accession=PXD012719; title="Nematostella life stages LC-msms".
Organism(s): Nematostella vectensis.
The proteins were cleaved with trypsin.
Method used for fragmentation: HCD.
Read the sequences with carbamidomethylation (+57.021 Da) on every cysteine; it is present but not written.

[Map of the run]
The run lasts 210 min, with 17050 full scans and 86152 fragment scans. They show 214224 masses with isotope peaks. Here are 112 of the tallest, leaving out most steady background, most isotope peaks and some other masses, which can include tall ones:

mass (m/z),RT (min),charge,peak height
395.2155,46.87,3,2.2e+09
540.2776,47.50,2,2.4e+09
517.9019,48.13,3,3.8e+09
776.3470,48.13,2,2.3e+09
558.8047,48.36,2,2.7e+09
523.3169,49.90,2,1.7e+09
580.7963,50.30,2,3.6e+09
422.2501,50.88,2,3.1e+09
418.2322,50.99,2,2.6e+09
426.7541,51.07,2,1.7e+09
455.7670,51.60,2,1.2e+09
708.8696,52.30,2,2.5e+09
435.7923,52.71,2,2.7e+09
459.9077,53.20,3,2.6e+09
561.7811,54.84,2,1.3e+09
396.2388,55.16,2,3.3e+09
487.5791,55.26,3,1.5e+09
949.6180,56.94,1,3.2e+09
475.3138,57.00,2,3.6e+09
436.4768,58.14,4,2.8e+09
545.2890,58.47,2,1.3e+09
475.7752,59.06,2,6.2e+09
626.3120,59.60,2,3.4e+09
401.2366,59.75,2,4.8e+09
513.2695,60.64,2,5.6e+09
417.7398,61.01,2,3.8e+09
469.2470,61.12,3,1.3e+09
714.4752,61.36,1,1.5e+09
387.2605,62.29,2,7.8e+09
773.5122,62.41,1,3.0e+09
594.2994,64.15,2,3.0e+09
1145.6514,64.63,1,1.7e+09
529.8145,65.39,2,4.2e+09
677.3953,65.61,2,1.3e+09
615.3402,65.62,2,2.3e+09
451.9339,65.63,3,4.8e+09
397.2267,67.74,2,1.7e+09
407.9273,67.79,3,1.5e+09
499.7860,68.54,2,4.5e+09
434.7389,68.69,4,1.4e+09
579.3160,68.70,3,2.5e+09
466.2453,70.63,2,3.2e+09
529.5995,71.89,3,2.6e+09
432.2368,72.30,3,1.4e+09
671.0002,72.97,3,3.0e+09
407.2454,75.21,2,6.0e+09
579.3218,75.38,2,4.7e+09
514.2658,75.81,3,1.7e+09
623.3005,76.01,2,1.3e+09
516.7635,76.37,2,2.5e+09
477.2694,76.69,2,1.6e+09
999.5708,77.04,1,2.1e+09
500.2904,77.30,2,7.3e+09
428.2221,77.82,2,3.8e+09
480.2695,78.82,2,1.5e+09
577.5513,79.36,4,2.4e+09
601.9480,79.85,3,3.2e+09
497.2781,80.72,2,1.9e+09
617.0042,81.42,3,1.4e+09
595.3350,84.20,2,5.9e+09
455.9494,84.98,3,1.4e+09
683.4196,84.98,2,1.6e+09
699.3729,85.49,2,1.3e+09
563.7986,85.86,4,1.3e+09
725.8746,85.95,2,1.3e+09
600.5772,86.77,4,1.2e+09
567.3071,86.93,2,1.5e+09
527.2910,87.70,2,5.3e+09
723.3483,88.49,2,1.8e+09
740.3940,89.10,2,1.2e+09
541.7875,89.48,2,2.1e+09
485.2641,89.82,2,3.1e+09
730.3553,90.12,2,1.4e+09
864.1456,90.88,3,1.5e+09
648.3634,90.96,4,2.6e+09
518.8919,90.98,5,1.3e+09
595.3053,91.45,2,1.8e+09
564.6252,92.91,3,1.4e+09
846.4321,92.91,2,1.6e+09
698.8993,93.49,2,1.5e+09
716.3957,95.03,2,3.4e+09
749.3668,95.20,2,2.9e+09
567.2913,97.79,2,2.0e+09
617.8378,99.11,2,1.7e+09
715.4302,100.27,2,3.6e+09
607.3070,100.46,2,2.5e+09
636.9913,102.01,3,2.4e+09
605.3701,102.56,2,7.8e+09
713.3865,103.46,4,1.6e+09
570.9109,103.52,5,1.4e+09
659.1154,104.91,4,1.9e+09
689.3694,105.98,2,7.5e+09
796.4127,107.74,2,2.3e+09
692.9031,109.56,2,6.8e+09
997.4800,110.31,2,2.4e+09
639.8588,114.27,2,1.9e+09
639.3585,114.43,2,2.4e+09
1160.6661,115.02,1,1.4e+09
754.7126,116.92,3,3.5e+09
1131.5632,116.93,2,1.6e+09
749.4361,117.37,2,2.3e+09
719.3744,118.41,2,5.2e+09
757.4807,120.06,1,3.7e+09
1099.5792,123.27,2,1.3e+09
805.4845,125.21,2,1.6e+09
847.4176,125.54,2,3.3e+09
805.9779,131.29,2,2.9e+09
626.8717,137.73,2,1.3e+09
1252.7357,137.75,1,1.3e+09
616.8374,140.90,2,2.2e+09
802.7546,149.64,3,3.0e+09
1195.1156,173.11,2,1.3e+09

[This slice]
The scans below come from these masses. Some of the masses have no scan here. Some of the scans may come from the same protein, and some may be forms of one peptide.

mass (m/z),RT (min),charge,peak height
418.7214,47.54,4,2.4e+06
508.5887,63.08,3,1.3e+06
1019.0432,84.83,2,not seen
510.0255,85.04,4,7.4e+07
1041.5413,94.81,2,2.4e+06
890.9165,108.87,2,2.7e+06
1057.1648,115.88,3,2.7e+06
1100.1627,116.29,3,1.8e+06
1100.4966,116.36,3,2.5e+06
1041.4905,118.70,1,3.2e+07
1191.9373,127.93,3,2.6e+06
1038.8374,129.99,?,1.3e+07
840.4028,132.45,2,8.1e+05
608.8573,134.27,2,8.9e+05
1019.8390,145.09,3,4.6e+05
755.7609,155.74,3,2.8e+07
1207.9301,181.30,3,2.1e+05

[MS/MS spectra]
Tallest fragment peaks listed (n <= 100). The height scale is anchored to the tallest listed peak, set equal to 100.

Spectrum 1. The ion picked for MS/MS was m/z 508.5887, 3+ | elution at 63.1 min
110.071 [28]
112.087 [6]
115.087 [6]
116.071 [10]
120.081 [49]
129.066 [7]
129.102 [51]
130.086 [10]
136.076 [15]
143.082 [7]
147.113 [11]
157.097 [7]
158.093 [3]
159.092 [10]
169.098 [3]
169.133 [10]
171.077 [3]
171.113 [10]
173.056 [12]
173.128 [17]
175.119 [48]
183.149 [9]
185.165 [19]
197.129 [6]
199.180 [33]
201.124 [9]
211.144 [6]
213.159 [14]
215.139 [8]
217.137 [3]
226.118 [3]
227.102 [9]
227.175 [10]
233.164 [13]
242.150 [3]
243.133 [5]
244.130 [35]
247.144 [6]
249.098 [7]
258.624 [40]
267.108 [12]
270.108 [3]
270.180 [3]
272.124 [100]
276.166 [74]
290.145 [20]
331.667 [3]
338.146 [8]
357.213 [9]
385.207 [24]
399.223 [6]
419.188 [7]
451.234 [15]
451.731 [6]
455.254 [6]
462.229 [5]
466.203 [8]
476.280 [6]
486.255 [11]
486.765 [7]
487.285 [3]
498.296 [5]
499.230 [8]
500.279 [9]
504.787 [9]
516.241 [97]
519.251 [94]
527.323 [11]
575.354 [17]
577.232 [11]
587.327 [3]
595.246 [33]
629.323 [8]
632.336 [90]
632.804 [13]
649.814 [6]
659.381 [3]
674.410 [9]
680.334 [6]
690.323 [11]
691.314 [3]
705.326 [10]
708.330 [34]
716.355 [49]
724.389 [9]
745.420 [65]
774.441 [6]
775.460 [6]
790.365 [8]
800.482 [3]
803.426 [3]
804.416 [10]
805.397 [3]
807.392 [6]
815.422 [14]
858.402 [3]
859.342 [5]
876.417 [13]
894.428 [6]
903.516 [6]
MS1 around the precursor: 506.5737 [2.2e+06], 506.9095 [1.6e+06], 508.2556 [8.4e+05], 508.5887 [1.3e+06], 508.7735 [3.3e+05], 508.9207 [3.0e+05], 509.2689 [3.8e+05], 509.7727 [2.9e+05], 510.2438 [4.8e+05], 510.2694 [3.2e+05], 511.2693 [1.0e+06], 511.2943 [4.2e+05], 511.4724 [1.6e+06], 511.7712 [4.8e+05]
Best candidate: EHAQELVSLPEDR isolated at M+1
Est. probability: 0.99
Close rivals: none close
Labelled peaks: {"110.071": "imm. H", "112.087": "imm. R-NH3", "158.093": "y1-NH3", "175.119": "y1", "249.098": "b2-H2O", "258.624": "y4(2+)", "267.108": "b2", "290.145": "y2", "338.146": "b3", "419.188": "y3", "466.203": "b4", "516.241": "y4", "577.232": "b5-H2O", "595.246": "b5", "629.323": "y5", "680.334": "a6", "690.323": "b6-H2O", "708.330": "b6", "716.355": "y6", "790.365": "b7-NH3", "807.392": "b7", "815.422": "y7", "876.417": "b8-H2O", "894.428": "b8"}

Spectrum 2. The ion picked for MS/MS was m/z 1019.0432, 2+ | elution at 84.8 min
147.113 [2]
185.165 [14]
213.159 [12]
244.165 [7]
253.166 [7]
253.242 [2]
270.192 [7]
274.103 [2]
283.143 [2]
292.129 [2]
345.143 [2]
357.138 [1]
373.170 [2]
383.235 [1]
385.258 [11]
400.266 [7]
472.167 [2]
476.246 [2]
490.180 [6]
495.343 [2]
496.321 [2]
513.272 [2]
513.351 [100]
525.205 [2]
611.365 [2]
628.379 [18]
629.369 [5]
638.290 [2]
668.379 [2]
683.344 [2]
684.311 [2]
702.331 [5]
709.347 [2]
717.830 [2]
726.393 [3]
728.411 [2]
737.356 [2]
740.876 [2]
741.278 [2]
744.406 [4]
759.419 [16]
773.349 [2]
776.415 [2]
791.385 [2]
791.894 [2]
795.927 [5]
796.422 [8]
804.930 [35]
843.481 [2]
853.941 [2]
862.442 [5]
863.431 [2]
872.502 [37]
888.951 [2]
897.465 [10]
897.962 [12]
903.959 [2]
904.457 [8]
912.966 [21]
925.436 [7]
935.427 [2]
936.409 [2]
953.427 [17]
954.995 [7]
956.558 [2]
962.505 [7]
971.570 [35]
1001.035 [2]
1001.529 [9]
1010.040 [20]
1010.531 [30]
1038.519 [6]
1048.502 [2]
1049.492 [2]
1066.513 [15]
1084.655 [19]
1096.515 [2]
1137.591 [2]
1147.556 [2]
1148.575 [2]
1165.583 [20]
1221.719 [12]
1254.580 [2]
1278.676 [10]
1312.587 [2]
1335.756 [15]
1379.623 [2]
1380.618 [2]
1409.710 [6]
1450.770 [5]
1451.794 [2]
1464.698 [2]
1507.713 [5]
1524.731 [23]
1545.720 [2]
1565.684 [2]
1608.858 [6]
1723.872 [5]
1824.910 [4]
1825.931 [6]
Best candidate: LVTDGTDNHLVLMDLRPK
Est. probability: 0.99
Close rivals: none close
Labelled peaks: {"147.113": "y1", "185.165": "a2", "213.159": "b2", "244.165": "y2", "270.192": "internal LR", "274.103": "internal TDG", "373.170": "internal VTDG", "383.235": "y3-NH3", "400.266": "y3", "495.343": "y4-H2O", "496.321": "y4-NH3", "513.351": "y4", "611.365": "y10(2+)", "628.379": "y5", "668.379": "y11(2+)", "684.311": "b7-H2O", "702.331": "b7", "759.419": "y6", "776.415": "y13(2+)", "795.927": "y14-H2O(2+)", "796.422": "y14-NH3(2+)", "804.930": "y14(2+)", "853.941": "y15-NH3(2+)", "862.442": "y15(2+)", "872.502": "y7", "888.951": "b16-NH3(2+)", "897.465": "b16(2+)", "897.962": "b16(2+)+i", "903.959": "y16-H2O(2+)", "904.457": "y16-NH3(2+)", "912.966": "y16(2+)", "925.436": "a9", "935.427": "b9-H2O", "936.409": "b9-NH3", "953.427": "b9", "962.505": "y17(2+)", "971.570": "y8", "1010.040": "prec-H2O(2+)", "1010.531": "prec-NH3(2+)", "1038.519": "a10", "1048.502": "b10-H2O", "1049.492": "b10-NH3", "1066.513": "b10", "1084.655": "y9", "1137.591": "a11", "1165.583": "b11", "1221.719": "y10", "1278.676": "b12", "1335.756": "y11", "1409.710": "b13", "1450.770": "y12", "1507.713": "b14-NH3", "1524.731": "b14", "1608.858": "y14", "1723.872": "y15", "1824.910": "y16"}

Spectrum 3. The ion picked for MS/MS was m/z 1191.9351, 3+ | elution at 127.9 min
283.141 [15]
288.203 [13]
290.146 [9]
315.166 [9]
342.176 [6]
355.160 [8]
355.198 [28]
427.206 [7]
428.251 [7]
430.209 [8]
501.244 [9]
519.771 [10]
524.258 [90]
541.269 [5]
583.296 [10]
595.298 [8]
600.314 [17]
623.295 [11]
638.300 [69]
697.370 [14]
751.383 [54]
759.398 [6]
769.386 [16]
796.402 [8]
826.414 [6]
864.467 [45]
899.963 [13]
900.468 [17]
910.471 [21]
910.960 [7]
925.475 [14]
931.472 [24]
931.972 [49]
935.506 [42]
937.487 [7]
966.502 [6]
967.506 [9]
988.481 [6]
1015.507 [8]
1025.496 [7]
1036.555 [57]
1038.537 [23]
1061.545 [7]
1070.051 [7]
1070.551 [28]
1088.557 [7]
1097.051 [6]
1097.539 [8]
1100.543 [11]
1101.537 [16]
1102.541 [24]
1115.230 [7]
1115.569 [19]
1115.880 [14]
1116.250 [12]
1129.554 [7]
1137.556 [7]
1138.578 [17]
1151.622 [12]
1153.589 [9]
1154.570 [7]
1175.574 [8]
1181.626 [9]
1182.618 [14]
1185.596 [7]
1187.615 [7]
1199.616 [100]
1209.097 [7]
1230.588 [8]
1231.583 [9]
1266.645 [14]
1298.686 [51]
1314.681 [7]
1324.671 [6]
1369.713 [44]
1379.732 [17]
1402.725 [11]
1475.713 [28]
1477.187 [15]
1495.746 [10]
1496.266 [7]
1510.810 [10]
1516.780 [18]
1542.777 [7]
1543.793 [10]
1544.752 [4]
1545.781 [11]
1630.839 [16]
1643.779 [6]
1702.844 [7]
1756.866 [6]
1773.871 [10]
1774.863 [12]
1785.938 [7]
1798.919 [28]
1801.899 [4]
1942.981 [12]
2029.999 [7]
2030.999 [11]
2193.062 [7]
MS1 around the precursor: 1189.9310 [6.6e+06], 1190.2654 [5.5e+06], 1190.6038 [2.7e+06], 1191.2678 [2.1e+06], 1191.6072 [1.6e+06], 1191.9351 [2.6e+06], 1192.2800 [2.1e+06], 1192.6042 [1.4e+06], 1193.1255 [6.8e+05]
Best candidate: LDPEKWGVNVQIYSGSPANFAVYTALLNPHDR isolated at M+2
Est. probability: 0.95
Close rivals: none close
Labelled peaks: {"283.141": "internal PAN", "290.146": "y2", "342.176": "internal NVQ", "355.198": "internal PEK", "427.206": "y3", "430.209": "internal PANF", "501.244": "internal EKWG", "524.258": "y4", "600.314": "y10(2+)", "638.300": "y5", "697.370": "internal PEKWGV", "751.383": "y6", "769.386": "b6", "826.414": "b7", "864.467": "y7", "899.963": "y16(2+)", "900.468": "y16(2+)+i", "925.475": "b8", "935.506": "y8", "1015.507": "y19(2+)", "1036.555": "y9", "1097.051": "y20(2+)", "1115.230": "y30(3+)", "1115.569": "y30(3+)+i", "1137.556": "b21(2+)", "1138.578": "b10", "1153.589": "y21(2+)", "1185.596": "prec-NH3(3+)", "1199.616": "y10", "1209.097": "y22-NH3(2+)", "1266.645": "b11", "1298.686": "y11", "1369.713": "y12", "1379.732": "b12", "1516.780": "y13", "1542.777": "b13", "1543.793": "b13+i", "1630.839": "y14", "1756.866": "b16-NH3", "1773.871": "b16", "1774.863": "b16+i", "1798.919": "y16", "1942.981": "y18", "2029.999": "y19", "2030.999": "y19+i", "2193.062": "y20"}

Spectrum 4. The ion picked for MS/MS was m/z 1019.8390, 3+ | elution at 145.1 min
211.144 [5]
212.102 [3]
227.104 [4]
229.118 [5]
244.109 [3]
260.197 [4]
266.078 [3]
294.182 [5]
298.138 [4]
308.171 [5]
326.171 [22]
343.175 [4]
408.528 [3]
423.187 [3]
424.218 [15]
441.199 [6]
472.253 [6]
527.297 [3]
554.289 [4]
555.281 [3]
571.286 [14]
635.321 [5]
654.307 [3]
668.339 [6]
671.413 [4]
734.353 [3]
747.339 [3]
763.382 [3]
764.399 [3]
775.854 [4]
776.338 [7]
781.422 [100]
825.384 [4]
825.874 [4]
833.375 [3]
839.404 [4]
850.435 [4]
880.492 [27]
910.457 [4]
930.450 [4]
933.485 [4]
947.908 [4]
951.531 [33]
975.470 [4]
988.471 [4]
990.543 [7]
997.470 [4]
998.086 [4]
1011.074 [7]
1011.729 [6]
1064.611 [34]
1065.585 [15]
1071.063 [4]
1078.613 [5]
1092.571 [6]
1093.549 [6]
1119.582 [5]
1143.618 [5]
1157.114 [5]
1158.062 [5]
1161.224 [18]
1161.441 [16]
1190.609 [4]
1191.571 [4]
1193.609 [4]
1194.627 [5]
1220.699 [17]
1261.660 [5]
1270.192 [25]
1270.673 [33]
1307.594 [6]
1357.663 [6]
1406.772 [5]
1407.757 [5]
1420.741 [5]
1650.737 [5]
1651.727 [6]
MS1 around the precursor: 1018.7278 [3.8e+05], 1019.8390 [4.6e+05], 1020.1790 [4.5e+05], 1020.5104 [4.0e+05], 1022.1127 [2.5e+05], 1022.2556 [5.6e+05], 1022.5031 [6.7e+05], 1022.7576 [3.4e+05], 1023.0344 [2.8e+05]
Best candidate: IDDPLDSCPVHMGGGVWGVLAVPLFNYK isolated at M+1
Est. probability: 0.90
Close rivals: none close
Labelled peaks: {"211.144": "internal PL", "229.118": "b2", "244.109": "internal WG", "326.171": "internal DPL", "343.175": "internal GVW", "423.187": "b4-H2O", "424.218": "y3", "441.199": "b4", "472.253": "internal PLFN", "554.289": "b5", "571.286": "y4", "635.321": "internal PLFNY", "764.399": "y6-NH3", "776.338": "b15(2+)", "781.422": "y6", "825.874": "b16(2+)", "880.492": "y7", "951.531": "y8", "1064.611": "y9", "1071.063": "y20(2+)", "1220.699": "y11", "1406.772": "y12", "1650.737": "b16", "1651.727": "b16+i"}

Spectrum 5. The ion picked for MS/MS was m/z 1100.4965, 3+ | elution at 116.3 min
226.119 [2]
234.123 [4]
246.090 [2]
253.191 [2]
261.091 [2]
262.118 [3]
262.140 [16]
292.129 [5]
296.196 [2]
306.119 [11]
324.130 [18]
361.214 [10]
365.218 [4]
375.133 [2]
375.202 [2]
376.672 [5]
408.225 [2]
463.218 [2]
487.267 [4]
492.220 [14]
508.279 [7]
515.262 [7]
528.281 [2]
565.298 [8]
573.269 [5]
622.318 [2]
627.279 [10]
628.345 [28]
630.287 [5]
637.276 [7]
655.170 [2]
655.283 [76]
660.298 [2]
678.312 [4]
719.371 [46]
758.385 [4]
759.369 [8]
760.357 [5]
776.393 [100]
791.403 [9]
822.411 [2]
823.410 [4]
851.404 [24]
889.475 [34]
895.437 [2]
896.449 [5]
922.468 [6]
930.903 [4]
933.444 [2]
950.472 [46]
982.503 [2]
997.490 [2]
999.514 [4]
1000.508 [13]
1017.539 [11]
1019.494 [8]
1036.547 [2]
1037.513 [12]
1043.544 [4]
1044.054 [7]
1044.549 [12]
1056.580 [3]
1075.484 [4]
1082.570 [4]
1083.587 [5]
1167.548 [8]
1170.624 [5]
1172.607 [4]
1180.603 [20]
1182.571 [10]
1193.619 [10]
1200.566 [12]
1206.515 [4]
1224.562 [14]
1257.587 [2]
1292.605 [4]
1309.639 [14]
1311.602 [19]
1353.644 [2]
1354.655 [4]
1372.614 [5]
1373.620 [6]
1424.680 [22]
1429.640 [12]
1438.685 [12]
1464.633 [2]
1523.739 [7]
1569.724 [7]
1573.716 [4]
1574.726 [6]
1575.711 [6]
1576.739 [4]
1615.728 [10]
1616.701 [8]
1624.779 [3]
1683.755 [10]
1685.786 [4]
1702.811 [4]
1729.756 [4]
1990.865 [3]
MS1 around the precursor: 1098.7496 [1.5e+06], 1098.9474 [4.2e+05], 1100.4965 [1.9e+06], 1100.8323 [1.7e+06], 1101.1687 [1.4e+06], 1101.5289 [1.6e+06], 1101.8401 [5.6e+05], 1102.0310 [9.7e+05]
Best candidate: HGEPAYPVVSYGDGWNMEEYQLGPGGFVDK isolated at M+1
Est. probability: 0.99
Close rivals: none close
Labelled peaks: {"246.090": "internal NM", "261.091": "internal ME", "262.118": "internal GGF", "262.140": "y2", "292.129": "internal YQ", "296.196": "internal PVV", "306.119": "b3-H2O", "324.130": "b3", "375.133": "internal NME", "376.672": "b7(2+)", "492.220": "b5", "508.279": "y4", "528.281": "internal PAYPV", "565.298": "y5", "573.269": "internal PGGFVD", "622.318": "y6", "637.276": "b6-H2O", "655.283": "b6", "719.371": "y7", "758.385": "y8-H2O", "759.369": "y8-NH3", "776.393": "y8", "823.410": "a8", "851.404": "b8", "889.475": "y9", "930.903": "b17(2+)", "950.472": "b9", "1000.508": "y10-NH3", "1017.539": "y10", "1019.494": "b10-H2O", "1037.513": "b10", "1180.603": "y11", "1200.566": "b11", "1257.587": "b12", "1292.605": "y12-NH3", "1309.639": "y12", "1372.614": "b13", "1373.620": "b13+i", "1429.640": "b14", "1438.685": "y13", "1569.724": "y14", "1615.728": "b15", "1683.755": "y15", "1729.756": "b16"}

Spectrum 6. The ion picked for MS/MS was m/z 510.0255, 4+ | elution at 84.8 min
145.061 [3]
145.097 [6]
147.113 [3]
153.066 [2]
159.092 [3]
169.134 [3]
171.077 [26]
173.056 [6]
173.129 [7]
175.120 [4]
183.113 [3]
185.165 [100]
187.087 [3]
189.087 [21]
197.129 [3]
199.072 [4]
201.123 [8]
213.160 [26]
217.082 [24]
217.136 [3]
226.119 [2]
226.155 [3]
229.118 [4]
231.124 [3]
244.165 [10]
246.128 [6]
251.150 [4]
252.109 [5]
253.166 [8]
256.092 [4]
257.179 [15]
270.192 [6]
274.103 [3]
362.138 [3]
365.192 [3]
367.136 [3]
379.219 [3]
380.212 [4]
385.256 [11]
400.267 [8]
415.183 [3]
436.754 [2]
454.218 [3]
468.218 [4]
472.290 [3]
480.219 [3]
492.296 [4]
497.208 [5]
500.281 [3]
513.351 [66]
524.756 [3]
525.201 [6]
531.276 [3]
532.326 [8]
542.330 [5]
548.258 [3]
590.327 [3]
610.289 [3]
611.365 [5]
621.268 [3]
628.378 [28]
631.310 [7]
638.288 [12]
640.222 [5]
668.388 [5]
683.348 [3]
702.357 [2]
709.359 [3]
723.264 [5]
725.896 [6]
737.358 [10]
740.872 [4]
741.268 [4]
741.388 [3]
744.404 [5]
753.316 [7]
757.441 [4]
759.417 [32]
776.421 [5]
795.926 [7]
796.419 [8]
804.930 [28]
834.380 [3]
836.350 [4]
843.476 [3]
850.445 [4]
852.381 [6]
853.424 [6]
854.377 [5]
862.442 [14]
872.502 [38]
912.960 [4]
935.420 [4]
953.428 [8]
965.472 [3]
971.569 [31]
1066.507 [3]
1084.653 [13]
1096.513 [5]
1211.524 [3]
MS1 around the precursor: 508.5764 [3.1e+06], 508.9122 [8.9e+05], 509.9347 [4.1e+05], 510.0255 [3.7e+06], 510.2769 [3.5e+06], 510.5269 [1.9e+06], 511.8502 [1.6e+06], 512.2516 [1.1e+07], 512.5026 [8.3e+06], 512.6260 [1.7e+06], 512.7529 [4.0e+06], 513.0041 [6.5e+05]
The same neutral mass as scan 2, in a different charge state and at about the same time. The peaks in common include scan 2's y8, y9, y10(2+), y11(2+), y13(2+), y14(2+), y15(2+) and y16(2+).
Best candidate: LVTDGTDNHLVLMDLRPK
Est. probability: 0.99
Close rivals: none close
Labelled peaks: {"145.061": "internal DG-CO", "147.113": "y1", "173.056": "internal DG", "173.129": "internal VT-CO", "183.113": "internal VT-H2O", "185.165": "a2", "189.087": "internal TD-CO", "199.072": "internal TD-H2O", "201.123": "internal VT", "213.160": "b2", "217.082": "internal TD", "226.155": "y2-H2O", "229.118": "internal DL", "244.165": "y2", "251.150": "internal HL", "252.109": "internal NH", "256.092": "internal TDG-H2O", "257.179": "y4(2+)", "270.192": "internal LR", "274.103": "internal TDG", "365.192": "internal NHL", "367.136": "internal DNH", "380.212": "y6(2+)", "400.267": "y3", "436.754": "y7(2+)", "468.218": "b9-H2O(2+)", "480.219": "internal DNHL", "513.351": "y4", "524.756": "b10-H2O(2+)", "611.365": "y10(2+)", "628.378": "y5", "668.388": "y11(2+)", "725.896": "y12(2+)", "759.417": "y6", "776.421": "y13(2+)", "795.926": "y14-H2O(2+)", "796.419": "y14-NH3(2+)", "804.930": "y14(2+)", "862.442": "y15(2+)", "872.502": "y7", "912.960": "y16(2+)", "935.420": "b9-H2O", "953.428": "b9", "971.569": "y8", "1066.507": "b10", "1084.653": "y9"}

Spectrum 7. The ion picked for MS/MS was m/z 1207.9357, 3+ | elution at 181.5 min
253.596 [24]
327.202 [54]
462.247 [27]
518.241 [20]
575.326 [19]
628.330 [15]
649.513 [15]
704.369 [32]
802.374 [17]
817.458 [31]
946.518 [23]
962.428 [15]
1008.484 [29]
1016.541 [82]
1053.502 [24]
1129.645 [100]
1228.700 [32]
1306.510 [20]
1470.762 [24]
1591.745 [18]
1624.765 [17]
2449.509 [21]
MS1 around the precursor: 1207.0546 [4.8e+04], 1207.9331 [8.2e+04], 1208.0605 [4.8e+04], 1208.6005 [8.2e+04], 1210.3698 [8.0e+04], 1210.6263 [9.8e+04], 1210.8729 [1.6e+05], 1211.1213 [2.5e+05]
Best candidate: no reliable match

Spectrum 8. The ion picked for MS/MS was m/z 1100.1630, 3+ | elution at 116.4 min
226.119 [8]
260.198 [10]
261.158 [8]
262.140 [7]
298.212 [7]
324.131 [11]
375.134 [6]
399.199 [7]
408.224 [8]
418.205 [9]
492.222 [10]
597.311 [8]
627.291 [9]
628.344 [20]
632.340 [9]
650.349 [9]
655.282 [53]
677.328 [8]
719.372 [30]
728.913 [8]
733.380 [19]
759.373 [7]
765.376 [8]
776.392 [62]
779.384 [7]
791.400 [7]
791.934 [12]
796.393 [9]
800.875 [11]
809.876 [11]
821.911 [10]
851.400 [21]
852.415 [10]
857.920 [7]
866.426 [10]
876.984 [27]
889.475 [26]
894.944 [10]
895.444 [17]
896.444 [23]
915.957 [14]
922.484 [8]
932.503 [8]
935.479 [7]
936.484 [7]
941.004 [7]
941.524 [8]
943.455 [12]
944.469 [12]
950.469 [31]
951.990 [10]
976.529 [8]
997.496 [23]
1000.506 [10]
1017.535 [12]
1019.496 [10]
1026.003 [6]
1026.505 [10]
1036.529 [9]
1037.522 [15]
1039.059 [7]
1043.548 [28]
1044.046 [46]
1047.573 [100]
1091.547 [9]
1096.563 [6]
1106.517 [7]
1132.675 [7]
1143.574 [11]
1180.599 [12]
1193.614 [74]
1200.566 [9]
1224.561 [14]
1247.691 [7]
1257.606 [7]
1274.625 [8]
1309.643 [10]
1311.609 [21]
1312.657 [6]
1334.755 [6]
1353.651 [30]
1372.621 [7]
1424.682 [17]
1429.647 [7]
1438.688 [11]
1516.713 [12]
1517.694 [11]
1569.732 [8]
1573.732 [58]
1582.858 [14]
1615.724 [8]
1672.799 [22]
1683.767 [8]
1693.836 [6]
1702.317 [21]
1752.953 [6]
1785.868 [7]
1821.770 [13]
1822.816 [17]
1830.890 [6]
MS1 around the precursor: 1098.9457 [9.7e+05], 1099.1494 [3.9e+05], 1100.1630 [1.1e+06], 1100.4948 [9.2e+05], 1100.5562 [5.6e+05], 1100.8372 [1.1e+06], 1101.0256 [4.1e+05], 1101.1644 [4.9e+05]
Best candidate: HGEPAYPVVSYGDGWNMEEYQLGPGGFVDK
Est. probability: 0.99
Close rivals: none close
Labelled peaks: {"262.140": "y2", "324.131": "b3", "375.134": "internal NME", "492.222": "b5", "627.291": "a6", "655.282": "b6", "719.372": "y7", "759.373": "y8-NH3", "776.392": "y8", "851.400": "b8", "889.475": "y9", "922.484": "a9", "950.469": "b9", "1000.506": "y10-NH3", "1017.535": "y10", "1019.496": "b10-H2O", "1037.522": "b10", "1180.599": "y11", "1200.566": "b11", "1224.561": "y22(2+)", "1257.606": "b12", "1309.643": "y12", "1372.621": "b13", "1429.647": "b14", "1438.688": "y13", "1569.732": "y14", "1615.724": "b15", "1683.767": "y15"}

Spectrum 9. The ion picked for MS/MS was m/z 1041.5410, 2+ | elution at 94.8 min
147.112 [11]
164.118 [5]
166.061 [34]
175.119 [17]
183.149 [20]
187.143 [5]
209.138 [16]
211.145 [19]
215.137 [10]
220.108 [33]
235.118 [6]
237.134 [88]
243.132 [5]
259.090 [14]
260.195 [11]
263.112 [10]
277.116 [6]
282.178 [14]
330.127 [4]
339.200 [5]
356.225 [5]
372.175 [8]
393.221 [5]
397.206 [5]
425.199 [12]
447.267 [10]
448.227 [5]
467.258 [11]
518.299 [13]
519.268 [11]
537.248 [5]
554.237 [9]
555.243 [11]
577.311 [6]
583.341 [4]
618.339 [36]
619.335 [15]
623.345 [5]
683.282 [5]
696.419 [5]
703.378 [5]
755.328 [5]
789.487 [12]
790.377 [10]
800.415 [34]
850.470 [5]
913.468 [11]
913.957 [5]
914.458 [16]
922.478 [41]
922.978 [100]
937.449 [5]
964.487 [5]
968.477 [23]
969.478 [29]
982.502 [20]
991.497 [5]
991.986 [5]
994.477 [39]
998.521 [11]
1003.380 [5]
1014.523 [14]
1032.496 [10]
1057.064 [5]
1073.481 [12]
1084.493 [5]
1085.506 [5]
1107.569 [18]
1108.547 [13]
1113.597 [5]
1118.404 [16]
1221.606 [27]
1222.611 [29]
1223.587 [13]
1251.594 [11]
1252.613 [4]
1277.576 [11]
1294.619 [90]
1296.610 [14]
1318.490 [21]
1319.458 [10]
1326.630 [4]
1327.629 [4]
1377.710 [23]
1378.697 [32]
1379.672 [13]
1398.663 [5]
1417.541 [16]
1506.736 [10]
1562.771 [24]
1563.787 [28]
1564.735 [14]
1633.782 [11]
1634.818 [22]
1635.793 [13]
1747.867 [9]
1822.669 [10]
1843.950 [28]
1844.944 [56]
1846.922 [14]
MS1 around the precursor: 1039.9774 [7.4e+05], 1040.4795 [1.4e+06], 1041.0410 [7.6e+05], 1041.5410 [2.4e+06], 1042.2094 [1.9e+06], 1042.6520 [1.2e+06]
Best candidate: VHPLAGQGVNLGFGDVACLR isolated at M+2
Est. probability: 0.90
Close rivals: none close
Labelled peaks: {"175.119": "y1", "209.138": "a2", "237.134": "b2", "282.178": "internal PLA", "339.200": "internal PLAG", "447.267": "b4", "448.227": "y3", "467.258": "internal PLAGQ", "518.299": "b5", "519.268": "y4", "618.339": "y5", "703.378": "b7", "790.377": "y7", "913.468": "y18-H2O(2+)", "913.957": "y18-NH3(2+)", "914.458": "y18-NH3(2+)+i", "922.478": "y18(2+)", "922.978": "y18(2+)+i", "937.449": "y8", "982.502": "y19-NH3(2+)", "994.477": "y9", "1107.569": "y10", "1221.606": "y11", "1222.611": "y11+i", "1377.710": "y13", "1562.771": "y15", "1563.787": "y15+i", "1633.782": "y16", "1843.950": "y18", "1844.944": "y18+i"}

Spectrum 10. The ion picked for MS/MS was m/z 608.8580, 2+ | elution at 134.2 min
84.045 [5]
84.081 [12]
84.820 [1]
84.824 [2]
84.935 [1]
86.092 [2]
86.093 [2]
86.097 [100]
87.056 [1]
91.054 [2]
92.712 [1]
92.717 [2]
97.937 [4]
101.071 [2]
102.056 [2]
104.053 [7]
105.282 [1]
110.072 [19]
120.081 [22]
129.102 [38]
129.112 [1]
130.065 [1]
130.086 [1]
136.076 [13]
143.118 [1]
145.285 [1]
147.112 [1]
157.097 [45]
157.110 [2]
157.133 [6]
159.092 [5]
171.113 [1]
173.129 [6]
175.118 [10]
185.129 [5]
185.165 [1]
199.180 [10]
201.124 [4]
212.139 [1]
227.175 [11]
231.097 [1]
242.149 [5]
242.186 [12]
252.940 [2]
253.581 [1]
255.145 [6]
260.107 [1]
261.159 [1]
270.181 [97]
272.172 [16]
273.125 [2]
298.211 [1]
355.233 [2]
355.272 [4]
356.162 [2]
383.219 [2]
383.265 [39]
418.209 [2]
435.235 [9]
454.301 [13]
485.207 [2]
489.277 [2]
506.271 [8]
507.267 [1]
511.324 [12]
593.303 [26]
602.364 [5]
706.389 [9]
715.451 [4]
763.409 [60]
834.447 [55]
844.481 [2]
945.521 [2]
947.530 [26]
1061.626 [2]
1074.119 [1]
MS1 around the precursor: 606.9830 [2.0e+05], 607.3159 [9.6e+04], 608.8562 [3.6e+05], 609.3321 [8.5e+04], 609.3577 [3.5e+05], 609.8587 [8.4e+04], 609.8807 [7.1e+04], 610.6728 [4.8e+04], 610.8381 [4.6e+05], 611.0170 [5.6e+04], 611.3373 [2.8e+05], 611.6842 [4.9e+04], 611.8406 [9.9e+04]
Best candidate: [+43.0058]-LIIAGISAYPR
Est. probability: 0.90
Close rivals: none close
Labelled peaks: {"86.097": "imm. L/I", "129.102": "a1", "129.112": "imm. R", "136.076": "imm. Y", "143.118": "internal GI-CO", "157.097": "b1", "157.110": "y1-H2O", "157.133": "internal IA-CO", "171.113": "internal GI", "173.129": "internal IS-CO", "175.118": "y1", "185.129": "internal IA", "199.180": "internal II-CO", "201.124": "internal IS", "227.175": "internal II", "242.149": "internal IAG", "242.186": "a2", "255.145": "y2-NH3", "270.181": "b2", "272.172": "y2", "298.211": "internal IIA", "355.233": "internal IIAG", "355.272": "a3", "383.265": "b3", "418.209": "y3-NH3", "435.235": "y3", "454.301": "b4", "506.271": "y4", "511.324": "b5", "593.303": "y5", "706.389": "y6", "763.409": "y7", "834.447": "y8", "947.530": "y9"}

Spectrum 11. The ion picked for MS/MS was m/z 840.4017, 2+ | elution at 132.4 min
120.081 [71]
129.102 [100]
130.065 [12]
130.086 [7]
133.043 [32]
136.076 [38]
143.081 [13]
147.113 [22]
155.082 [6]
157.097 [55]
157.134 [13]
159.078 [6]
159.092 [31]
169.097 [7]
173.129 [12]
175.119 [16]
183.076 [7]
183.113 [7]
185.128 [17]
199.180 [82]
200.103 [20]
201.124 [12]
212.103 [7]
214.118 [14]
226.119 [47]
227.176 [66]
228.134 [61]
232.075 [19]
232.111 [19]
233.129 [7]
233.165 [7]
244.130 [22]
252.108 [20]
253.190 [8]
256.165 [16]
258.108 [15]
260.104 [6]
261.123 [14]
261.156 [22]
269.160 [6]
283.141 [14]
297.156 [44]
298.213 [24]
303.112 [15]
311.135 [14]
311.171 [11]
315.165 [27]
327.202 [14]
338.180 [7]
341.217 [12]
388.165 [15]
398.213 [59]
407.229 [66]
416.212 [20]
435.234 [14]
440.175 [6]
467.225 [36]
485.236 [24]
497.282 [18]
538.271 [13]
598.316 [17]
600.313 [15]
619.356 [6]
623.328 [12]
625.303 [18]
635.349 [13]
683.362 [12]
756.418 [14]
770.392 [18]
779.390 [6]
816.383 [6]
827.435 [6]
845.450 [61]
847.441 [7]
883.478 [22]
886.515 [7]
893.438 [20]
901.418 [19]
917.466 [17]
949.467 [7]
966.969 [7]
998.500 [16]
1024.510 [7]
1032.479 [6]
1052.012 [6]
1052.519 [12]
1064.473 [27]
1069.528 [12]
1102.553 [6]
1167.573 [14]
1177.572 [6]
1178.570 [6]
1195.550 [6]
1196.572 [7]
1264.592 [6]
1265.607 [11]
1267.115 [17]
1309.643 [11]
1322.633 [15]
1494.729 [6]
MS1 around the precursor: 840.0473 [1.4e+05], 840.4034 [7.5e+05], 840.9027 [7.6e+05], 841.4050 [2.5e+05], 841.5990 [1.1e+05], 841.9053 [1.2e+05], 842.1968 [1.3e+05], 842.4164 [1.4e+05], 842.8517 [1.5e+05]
Best candidate: [+43.0058]-ISATSIYFESMPYK
Est. probability: 0.90
Close rivals: none close
Labelled peaks: {"120.081": "imm. F", "129.102": "a1", "130.086": "y1-NH3", "136.076": "imm. Y", "147.113": "y1", "157.097": "b1", "226.119": "b2-H2O", "244.130": "b2", "297.156": "b3-H2O", "315.165": "b3", "407.229": "y3", "416.212": "b4", "485.236": "b5-H2O", "538.271": "y4", "598.316": "b6-H2O", "625.303": "y5", "779.390": "b7", "901.418": "y7", "1064.473": "y8", "1177.572": "y9", "1178.570": "y9+i", "1264.592": "y10"}

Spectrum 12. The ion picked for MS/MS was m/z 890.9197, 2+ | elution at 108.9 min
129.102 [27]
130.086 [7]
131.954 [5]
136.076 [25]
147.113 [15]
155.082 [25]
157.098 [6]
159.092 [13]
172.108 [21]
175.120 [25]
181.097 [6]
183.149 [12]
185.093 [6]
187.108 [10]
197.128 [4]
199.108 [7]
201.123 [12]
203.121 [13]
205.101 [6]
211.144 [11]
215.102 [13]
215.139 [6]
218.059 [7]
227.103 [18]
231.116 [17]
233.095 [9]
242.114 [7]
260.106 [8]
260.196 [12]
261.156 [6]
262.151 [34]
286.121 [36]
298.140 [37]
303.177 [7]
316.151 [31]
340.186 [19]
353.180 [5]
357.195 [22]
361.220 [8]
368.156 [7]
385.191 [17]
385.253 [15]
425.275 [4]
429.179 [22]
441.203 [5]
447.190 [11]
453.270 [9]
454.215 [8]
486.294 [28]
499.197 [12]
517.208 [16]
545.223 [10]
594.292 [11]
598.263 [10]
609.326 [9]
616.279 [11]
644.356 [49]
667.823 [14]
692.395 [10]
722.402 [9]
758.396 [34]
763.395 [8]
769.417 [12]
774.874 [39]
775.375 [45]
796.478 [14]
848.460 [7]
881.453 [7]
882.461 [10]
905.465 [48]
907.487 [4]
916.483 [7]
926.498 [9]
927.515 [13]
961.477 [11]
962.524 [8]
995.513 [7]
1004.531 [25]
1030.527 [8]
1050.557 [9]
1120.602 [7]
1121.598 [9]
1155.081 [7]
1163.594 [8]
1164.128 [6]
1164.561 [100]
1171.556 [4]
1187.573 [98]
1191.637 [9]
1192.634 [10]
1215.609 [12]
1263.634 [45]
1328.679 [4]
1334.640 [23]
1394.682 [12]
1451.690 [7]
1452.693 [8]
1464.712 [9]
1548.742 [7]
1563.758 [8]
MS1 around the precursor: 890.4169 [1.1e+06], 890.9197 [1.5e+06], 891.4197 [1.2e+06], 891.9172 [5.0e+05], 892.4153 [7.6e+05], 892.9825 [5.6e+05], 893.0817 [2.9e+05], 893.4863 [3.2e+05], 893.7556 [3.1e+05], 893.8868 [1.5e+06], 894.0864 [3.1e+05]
Best candidate: DVTMFPESCSLEPLR
Est. probability: 0.90
Close rivals: none close
Labelled peaks: {"175.120": "y1", "187.108": "a2", "215.102": "b2", "298.140": "b3-H2O", "316.151": "b3", "340.186": "internal LEP", "385.253": "y3", "429.179": "b4-H2O", "447.190": "b4", "453.270": "internal LEPL", "594.292": "y10(2+)", "667.823": "y11(2+)", "961.477": "y8", "1187.573": "y10", "1334.640": "y11"}
Looks chimeric with: SGSPGMVCVFNPWVSR (2+), giving y2 262.151, y3 361.220, b6 517.208, b7 616.279, y5 644.356, y6 758.396, y7 905.465, y8 1004.531, y9 1164.561, y10 1263.634, y12 1451.690, y13 1548.742

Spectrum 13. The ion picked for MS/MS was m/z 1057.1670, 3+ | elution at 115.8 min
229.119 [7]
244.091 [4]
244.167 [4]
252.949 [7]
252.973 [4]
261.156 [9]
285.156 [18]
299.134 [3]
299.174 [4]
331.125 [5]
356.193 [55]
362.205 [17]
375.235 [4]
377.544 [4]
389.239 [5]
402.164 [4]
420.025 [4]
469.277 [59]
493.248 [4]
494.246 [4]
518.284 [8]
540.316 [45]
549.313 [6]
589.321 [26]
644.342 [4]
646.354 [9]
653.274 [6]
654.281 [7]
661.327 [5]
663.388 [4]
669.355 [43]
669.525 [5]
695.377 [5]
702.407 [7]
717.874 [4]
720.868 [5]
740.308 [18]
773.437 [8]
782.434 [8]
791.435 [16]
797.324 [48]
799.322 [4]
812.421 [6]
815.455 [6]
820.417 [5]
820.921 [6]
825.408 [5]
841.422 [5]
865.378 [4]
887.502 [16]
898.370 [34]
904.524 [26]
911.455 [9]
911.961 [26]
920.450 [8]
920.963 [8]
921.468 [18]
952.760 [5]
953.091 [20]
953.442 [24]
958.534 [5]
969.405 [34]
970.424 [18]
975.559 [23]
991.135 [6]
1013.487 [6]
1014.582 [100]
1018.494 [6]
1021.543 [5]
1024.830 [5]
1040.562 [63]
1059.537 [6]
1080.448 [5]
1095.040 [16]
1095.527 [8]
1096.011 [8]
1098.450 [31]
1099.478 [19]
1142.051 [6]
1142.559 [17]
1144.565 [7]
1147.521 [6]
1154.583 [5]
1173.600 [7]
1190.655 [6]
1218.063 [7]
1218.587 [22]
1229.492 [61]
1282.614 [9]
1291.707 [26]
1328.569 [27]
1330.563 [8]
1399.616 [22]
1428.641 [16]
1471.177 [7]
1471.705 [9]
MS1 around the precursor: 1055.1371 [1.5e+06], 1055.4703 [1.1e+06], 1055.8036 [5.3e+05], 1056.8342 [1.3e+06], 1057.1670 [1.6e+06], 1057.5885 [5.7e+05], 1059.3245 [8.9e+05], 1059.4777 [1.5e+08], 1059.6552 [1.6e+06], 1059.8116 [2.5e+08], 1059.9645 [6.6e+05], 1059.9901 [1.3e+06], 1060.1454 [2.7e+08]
Best candidate: QIHGLELIASENFTSQAVMEATGSCMTNK isolated at M+2
Est. probability: 0.95
Close rivals: none close
Labelled peaks: {"261.156": "y2", "331.125": "internal SEN", "362.205": "y3", "402.164": "internal ASEN", "493.248": "y4", "549.313": "b5", "644.342": "b12-H2O(2+)", "653.274": "y5", "654.281": "y5+i", "661.327": "b6-NH3", "717.874": "b13-H2O(2+)", "740.308": "y6", "773.437": "b7-H2O", "791.435": "b7", "797.324": "y7", "799.322": "y15-NH3(2+)", "820.921": "b15(2+)", "887.502": "b8-NH3", "898.370": "y8", "904.524": "b8", "911.455": "b17-H2O(2+)", "911.961": "b17-NH3(2+)", "920.450": "b17(2+)", "958.534": "b9-NH3", "969.405": "y9", "975.559": "b9", "1080.448": "y10-H2O", "1098.450": "y10", "1229.492": "y11", "1328.569": "y12", "1399.616": "y13"}

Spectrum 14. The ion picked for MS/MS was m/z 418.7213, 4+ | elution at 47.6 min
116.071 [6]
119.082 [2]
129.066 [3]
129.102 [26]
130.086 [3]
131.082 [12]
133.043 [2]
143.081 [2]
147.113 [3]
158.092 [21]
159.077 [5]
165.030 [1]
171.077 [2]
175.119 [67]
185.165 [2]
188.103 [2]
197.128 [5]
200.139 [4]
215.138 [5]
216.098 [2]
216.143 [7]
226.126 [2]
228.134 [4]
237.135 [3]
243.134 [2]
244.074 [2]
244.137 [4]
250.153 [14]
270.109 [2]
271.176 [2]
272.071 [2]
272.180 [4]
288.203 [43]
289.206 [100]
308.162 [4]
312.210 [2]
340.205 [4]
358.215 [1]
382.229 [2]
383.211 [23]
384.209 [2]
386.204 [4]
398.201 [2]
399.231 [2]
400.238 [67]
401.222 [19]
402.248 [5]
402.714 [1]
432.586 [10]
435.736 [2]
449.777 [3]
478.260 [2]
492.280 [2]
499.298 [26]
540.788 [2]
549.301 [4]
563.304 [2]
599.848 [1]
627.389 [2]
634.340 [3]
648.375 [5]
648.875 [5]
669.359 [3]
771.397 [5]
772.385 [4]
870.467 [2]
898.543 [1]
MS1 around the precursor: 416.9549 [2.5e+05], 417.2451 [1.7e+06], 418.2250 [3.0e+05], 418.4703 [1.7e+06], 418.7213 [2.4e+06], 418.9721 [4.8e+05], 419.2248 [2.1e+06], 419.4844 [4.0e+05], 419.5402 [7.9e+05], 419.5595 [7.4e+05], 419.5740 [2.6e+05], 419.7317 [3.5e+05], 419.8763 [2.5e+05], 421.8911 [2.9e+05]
Best candidate: NTCPGDKSALKPGGLR isolated at M+1
Est. probability: 0.99
Close rivals: none close
Labelled peaks: {"131.082": "internal SA-CO", "133.043": "imm. C(cam)", "158.092": "y1-NH3", "159.077": "internal SA", "175.119": "y1", "188.103": "a2", "216.098": "b2", "228.134": "internal GGL", "250.153": "y5(2+)", "270.109": "internal PGD", "271.176": "y8(3+)", "288.203": "y2", "398.201": "internal PGDK", "400.238": "y12(3+)", "402.248": "y4", "432.586": "y13(3+)", "449.777": "y9(2+)", "499.298": "y5", "599.848": "y12(2+)", "627.389": "y6", "648.375": "y13(2+)", "648.875": "y13(2+)+i", "898.543": "y9"}

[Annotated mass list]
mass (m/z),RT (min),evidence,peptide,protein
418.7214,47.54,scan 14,NTCPGDKSALKPGGLR isolated at M+1,Serine hydroxymethyltransferase (A7SS63)
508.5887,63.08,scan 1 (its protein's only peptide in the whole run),EHAQELVSLPEDR isolated at M+1,"Ubiquinone biosynthesis monooxygenase COQ6, mitochondrial (A7RWT5) (rests on one peptide)"
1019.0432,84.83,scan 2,LVTDGTDNHLVLMDLRPK,Serine hydroxymethyltransferase (A7SS63)
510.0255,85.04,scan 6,LVTDGTDNHLVLMDLRPK,Serine hydroxymethyltransferase (A7SS63)
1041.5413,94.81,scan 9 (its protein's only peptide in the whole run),VHPLAGQGVNLGFGDVACLR isolated at M+2,"Ubiquinone biosynthesis monooxygenase COQ6, mitochondrial (A7RWT5) (rests on one peptide)"
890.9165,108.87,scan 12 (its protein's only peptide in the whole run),DVTMFPESCSLEPLR,Phospholipid/glycerol acyltransferase domain-containing protein (A7RI88) (rests on one peptide)
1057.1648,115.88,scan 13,QIHGLELIASENFTSQAVMEATGSCMTNK isolated at M+2,Serine hydroxymethyltransferase (A7SS63)
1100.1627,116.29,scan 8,HGEPAYPVVSYGDGWNMEEYQLGPGGFVDK,Ammonium transporter (A7RH04)
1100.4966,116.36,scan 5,HGEPAYPVVSYGDGWNMEEYQLGPGGFVDK isolated at M+1,Ammonium transporter (A7RH04)
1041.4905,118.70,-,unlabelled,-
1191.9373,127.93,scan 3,LDPEKWGVNVQIYSGSPANFAVYTALLNPHDR isolated at M+2,Serine hydroxymethyltransferase (A7SS63)
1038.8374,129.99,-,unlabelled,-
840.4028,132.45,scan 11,[+43.0058]-ISATSIYFESMPYK,Serine hydroxymethyltransferase (A7SS63)
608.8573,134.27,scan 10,[+43.0058]-LIIAGISAYPR,Serine hydroxymethyltransferase (A7SS63)
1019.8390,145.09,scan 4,IDDPLDSCPVHMGGGVWGVLAVPLFNYK isolated at M+1,Ammonium transporter (A7RH04)
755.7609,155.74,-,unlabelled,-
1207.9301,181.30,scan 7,unlabelled,-

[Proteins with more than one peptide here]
- Scans 1 and 9: 2 peptides of Ubiquinone biosynthesis monooxygenase COQ6, mitochondrial (NEMVEDRAFT_v1g182839, A7RWT5). These scans cover residues 281-293 and 378-397 of its 475 residues.
- Scans 2, 3, 6, 10, 11, 13 and 14: 6 peptides of Serine hydroxymethyltransferase (NEMVEDRAFT_v1g129467, A7SS63). These scans cover residues 34-62, 96-127, 150-163, 187-197, 338-355 and 376-391 of its 470 residues.
- Scans 4, 5 and 8: 2 peptides of Ammonium transporter (NEMVEDRAFT_v1g158535, A7RH04). These scans cover residues 340-367 and 429-458 of its 500 residues.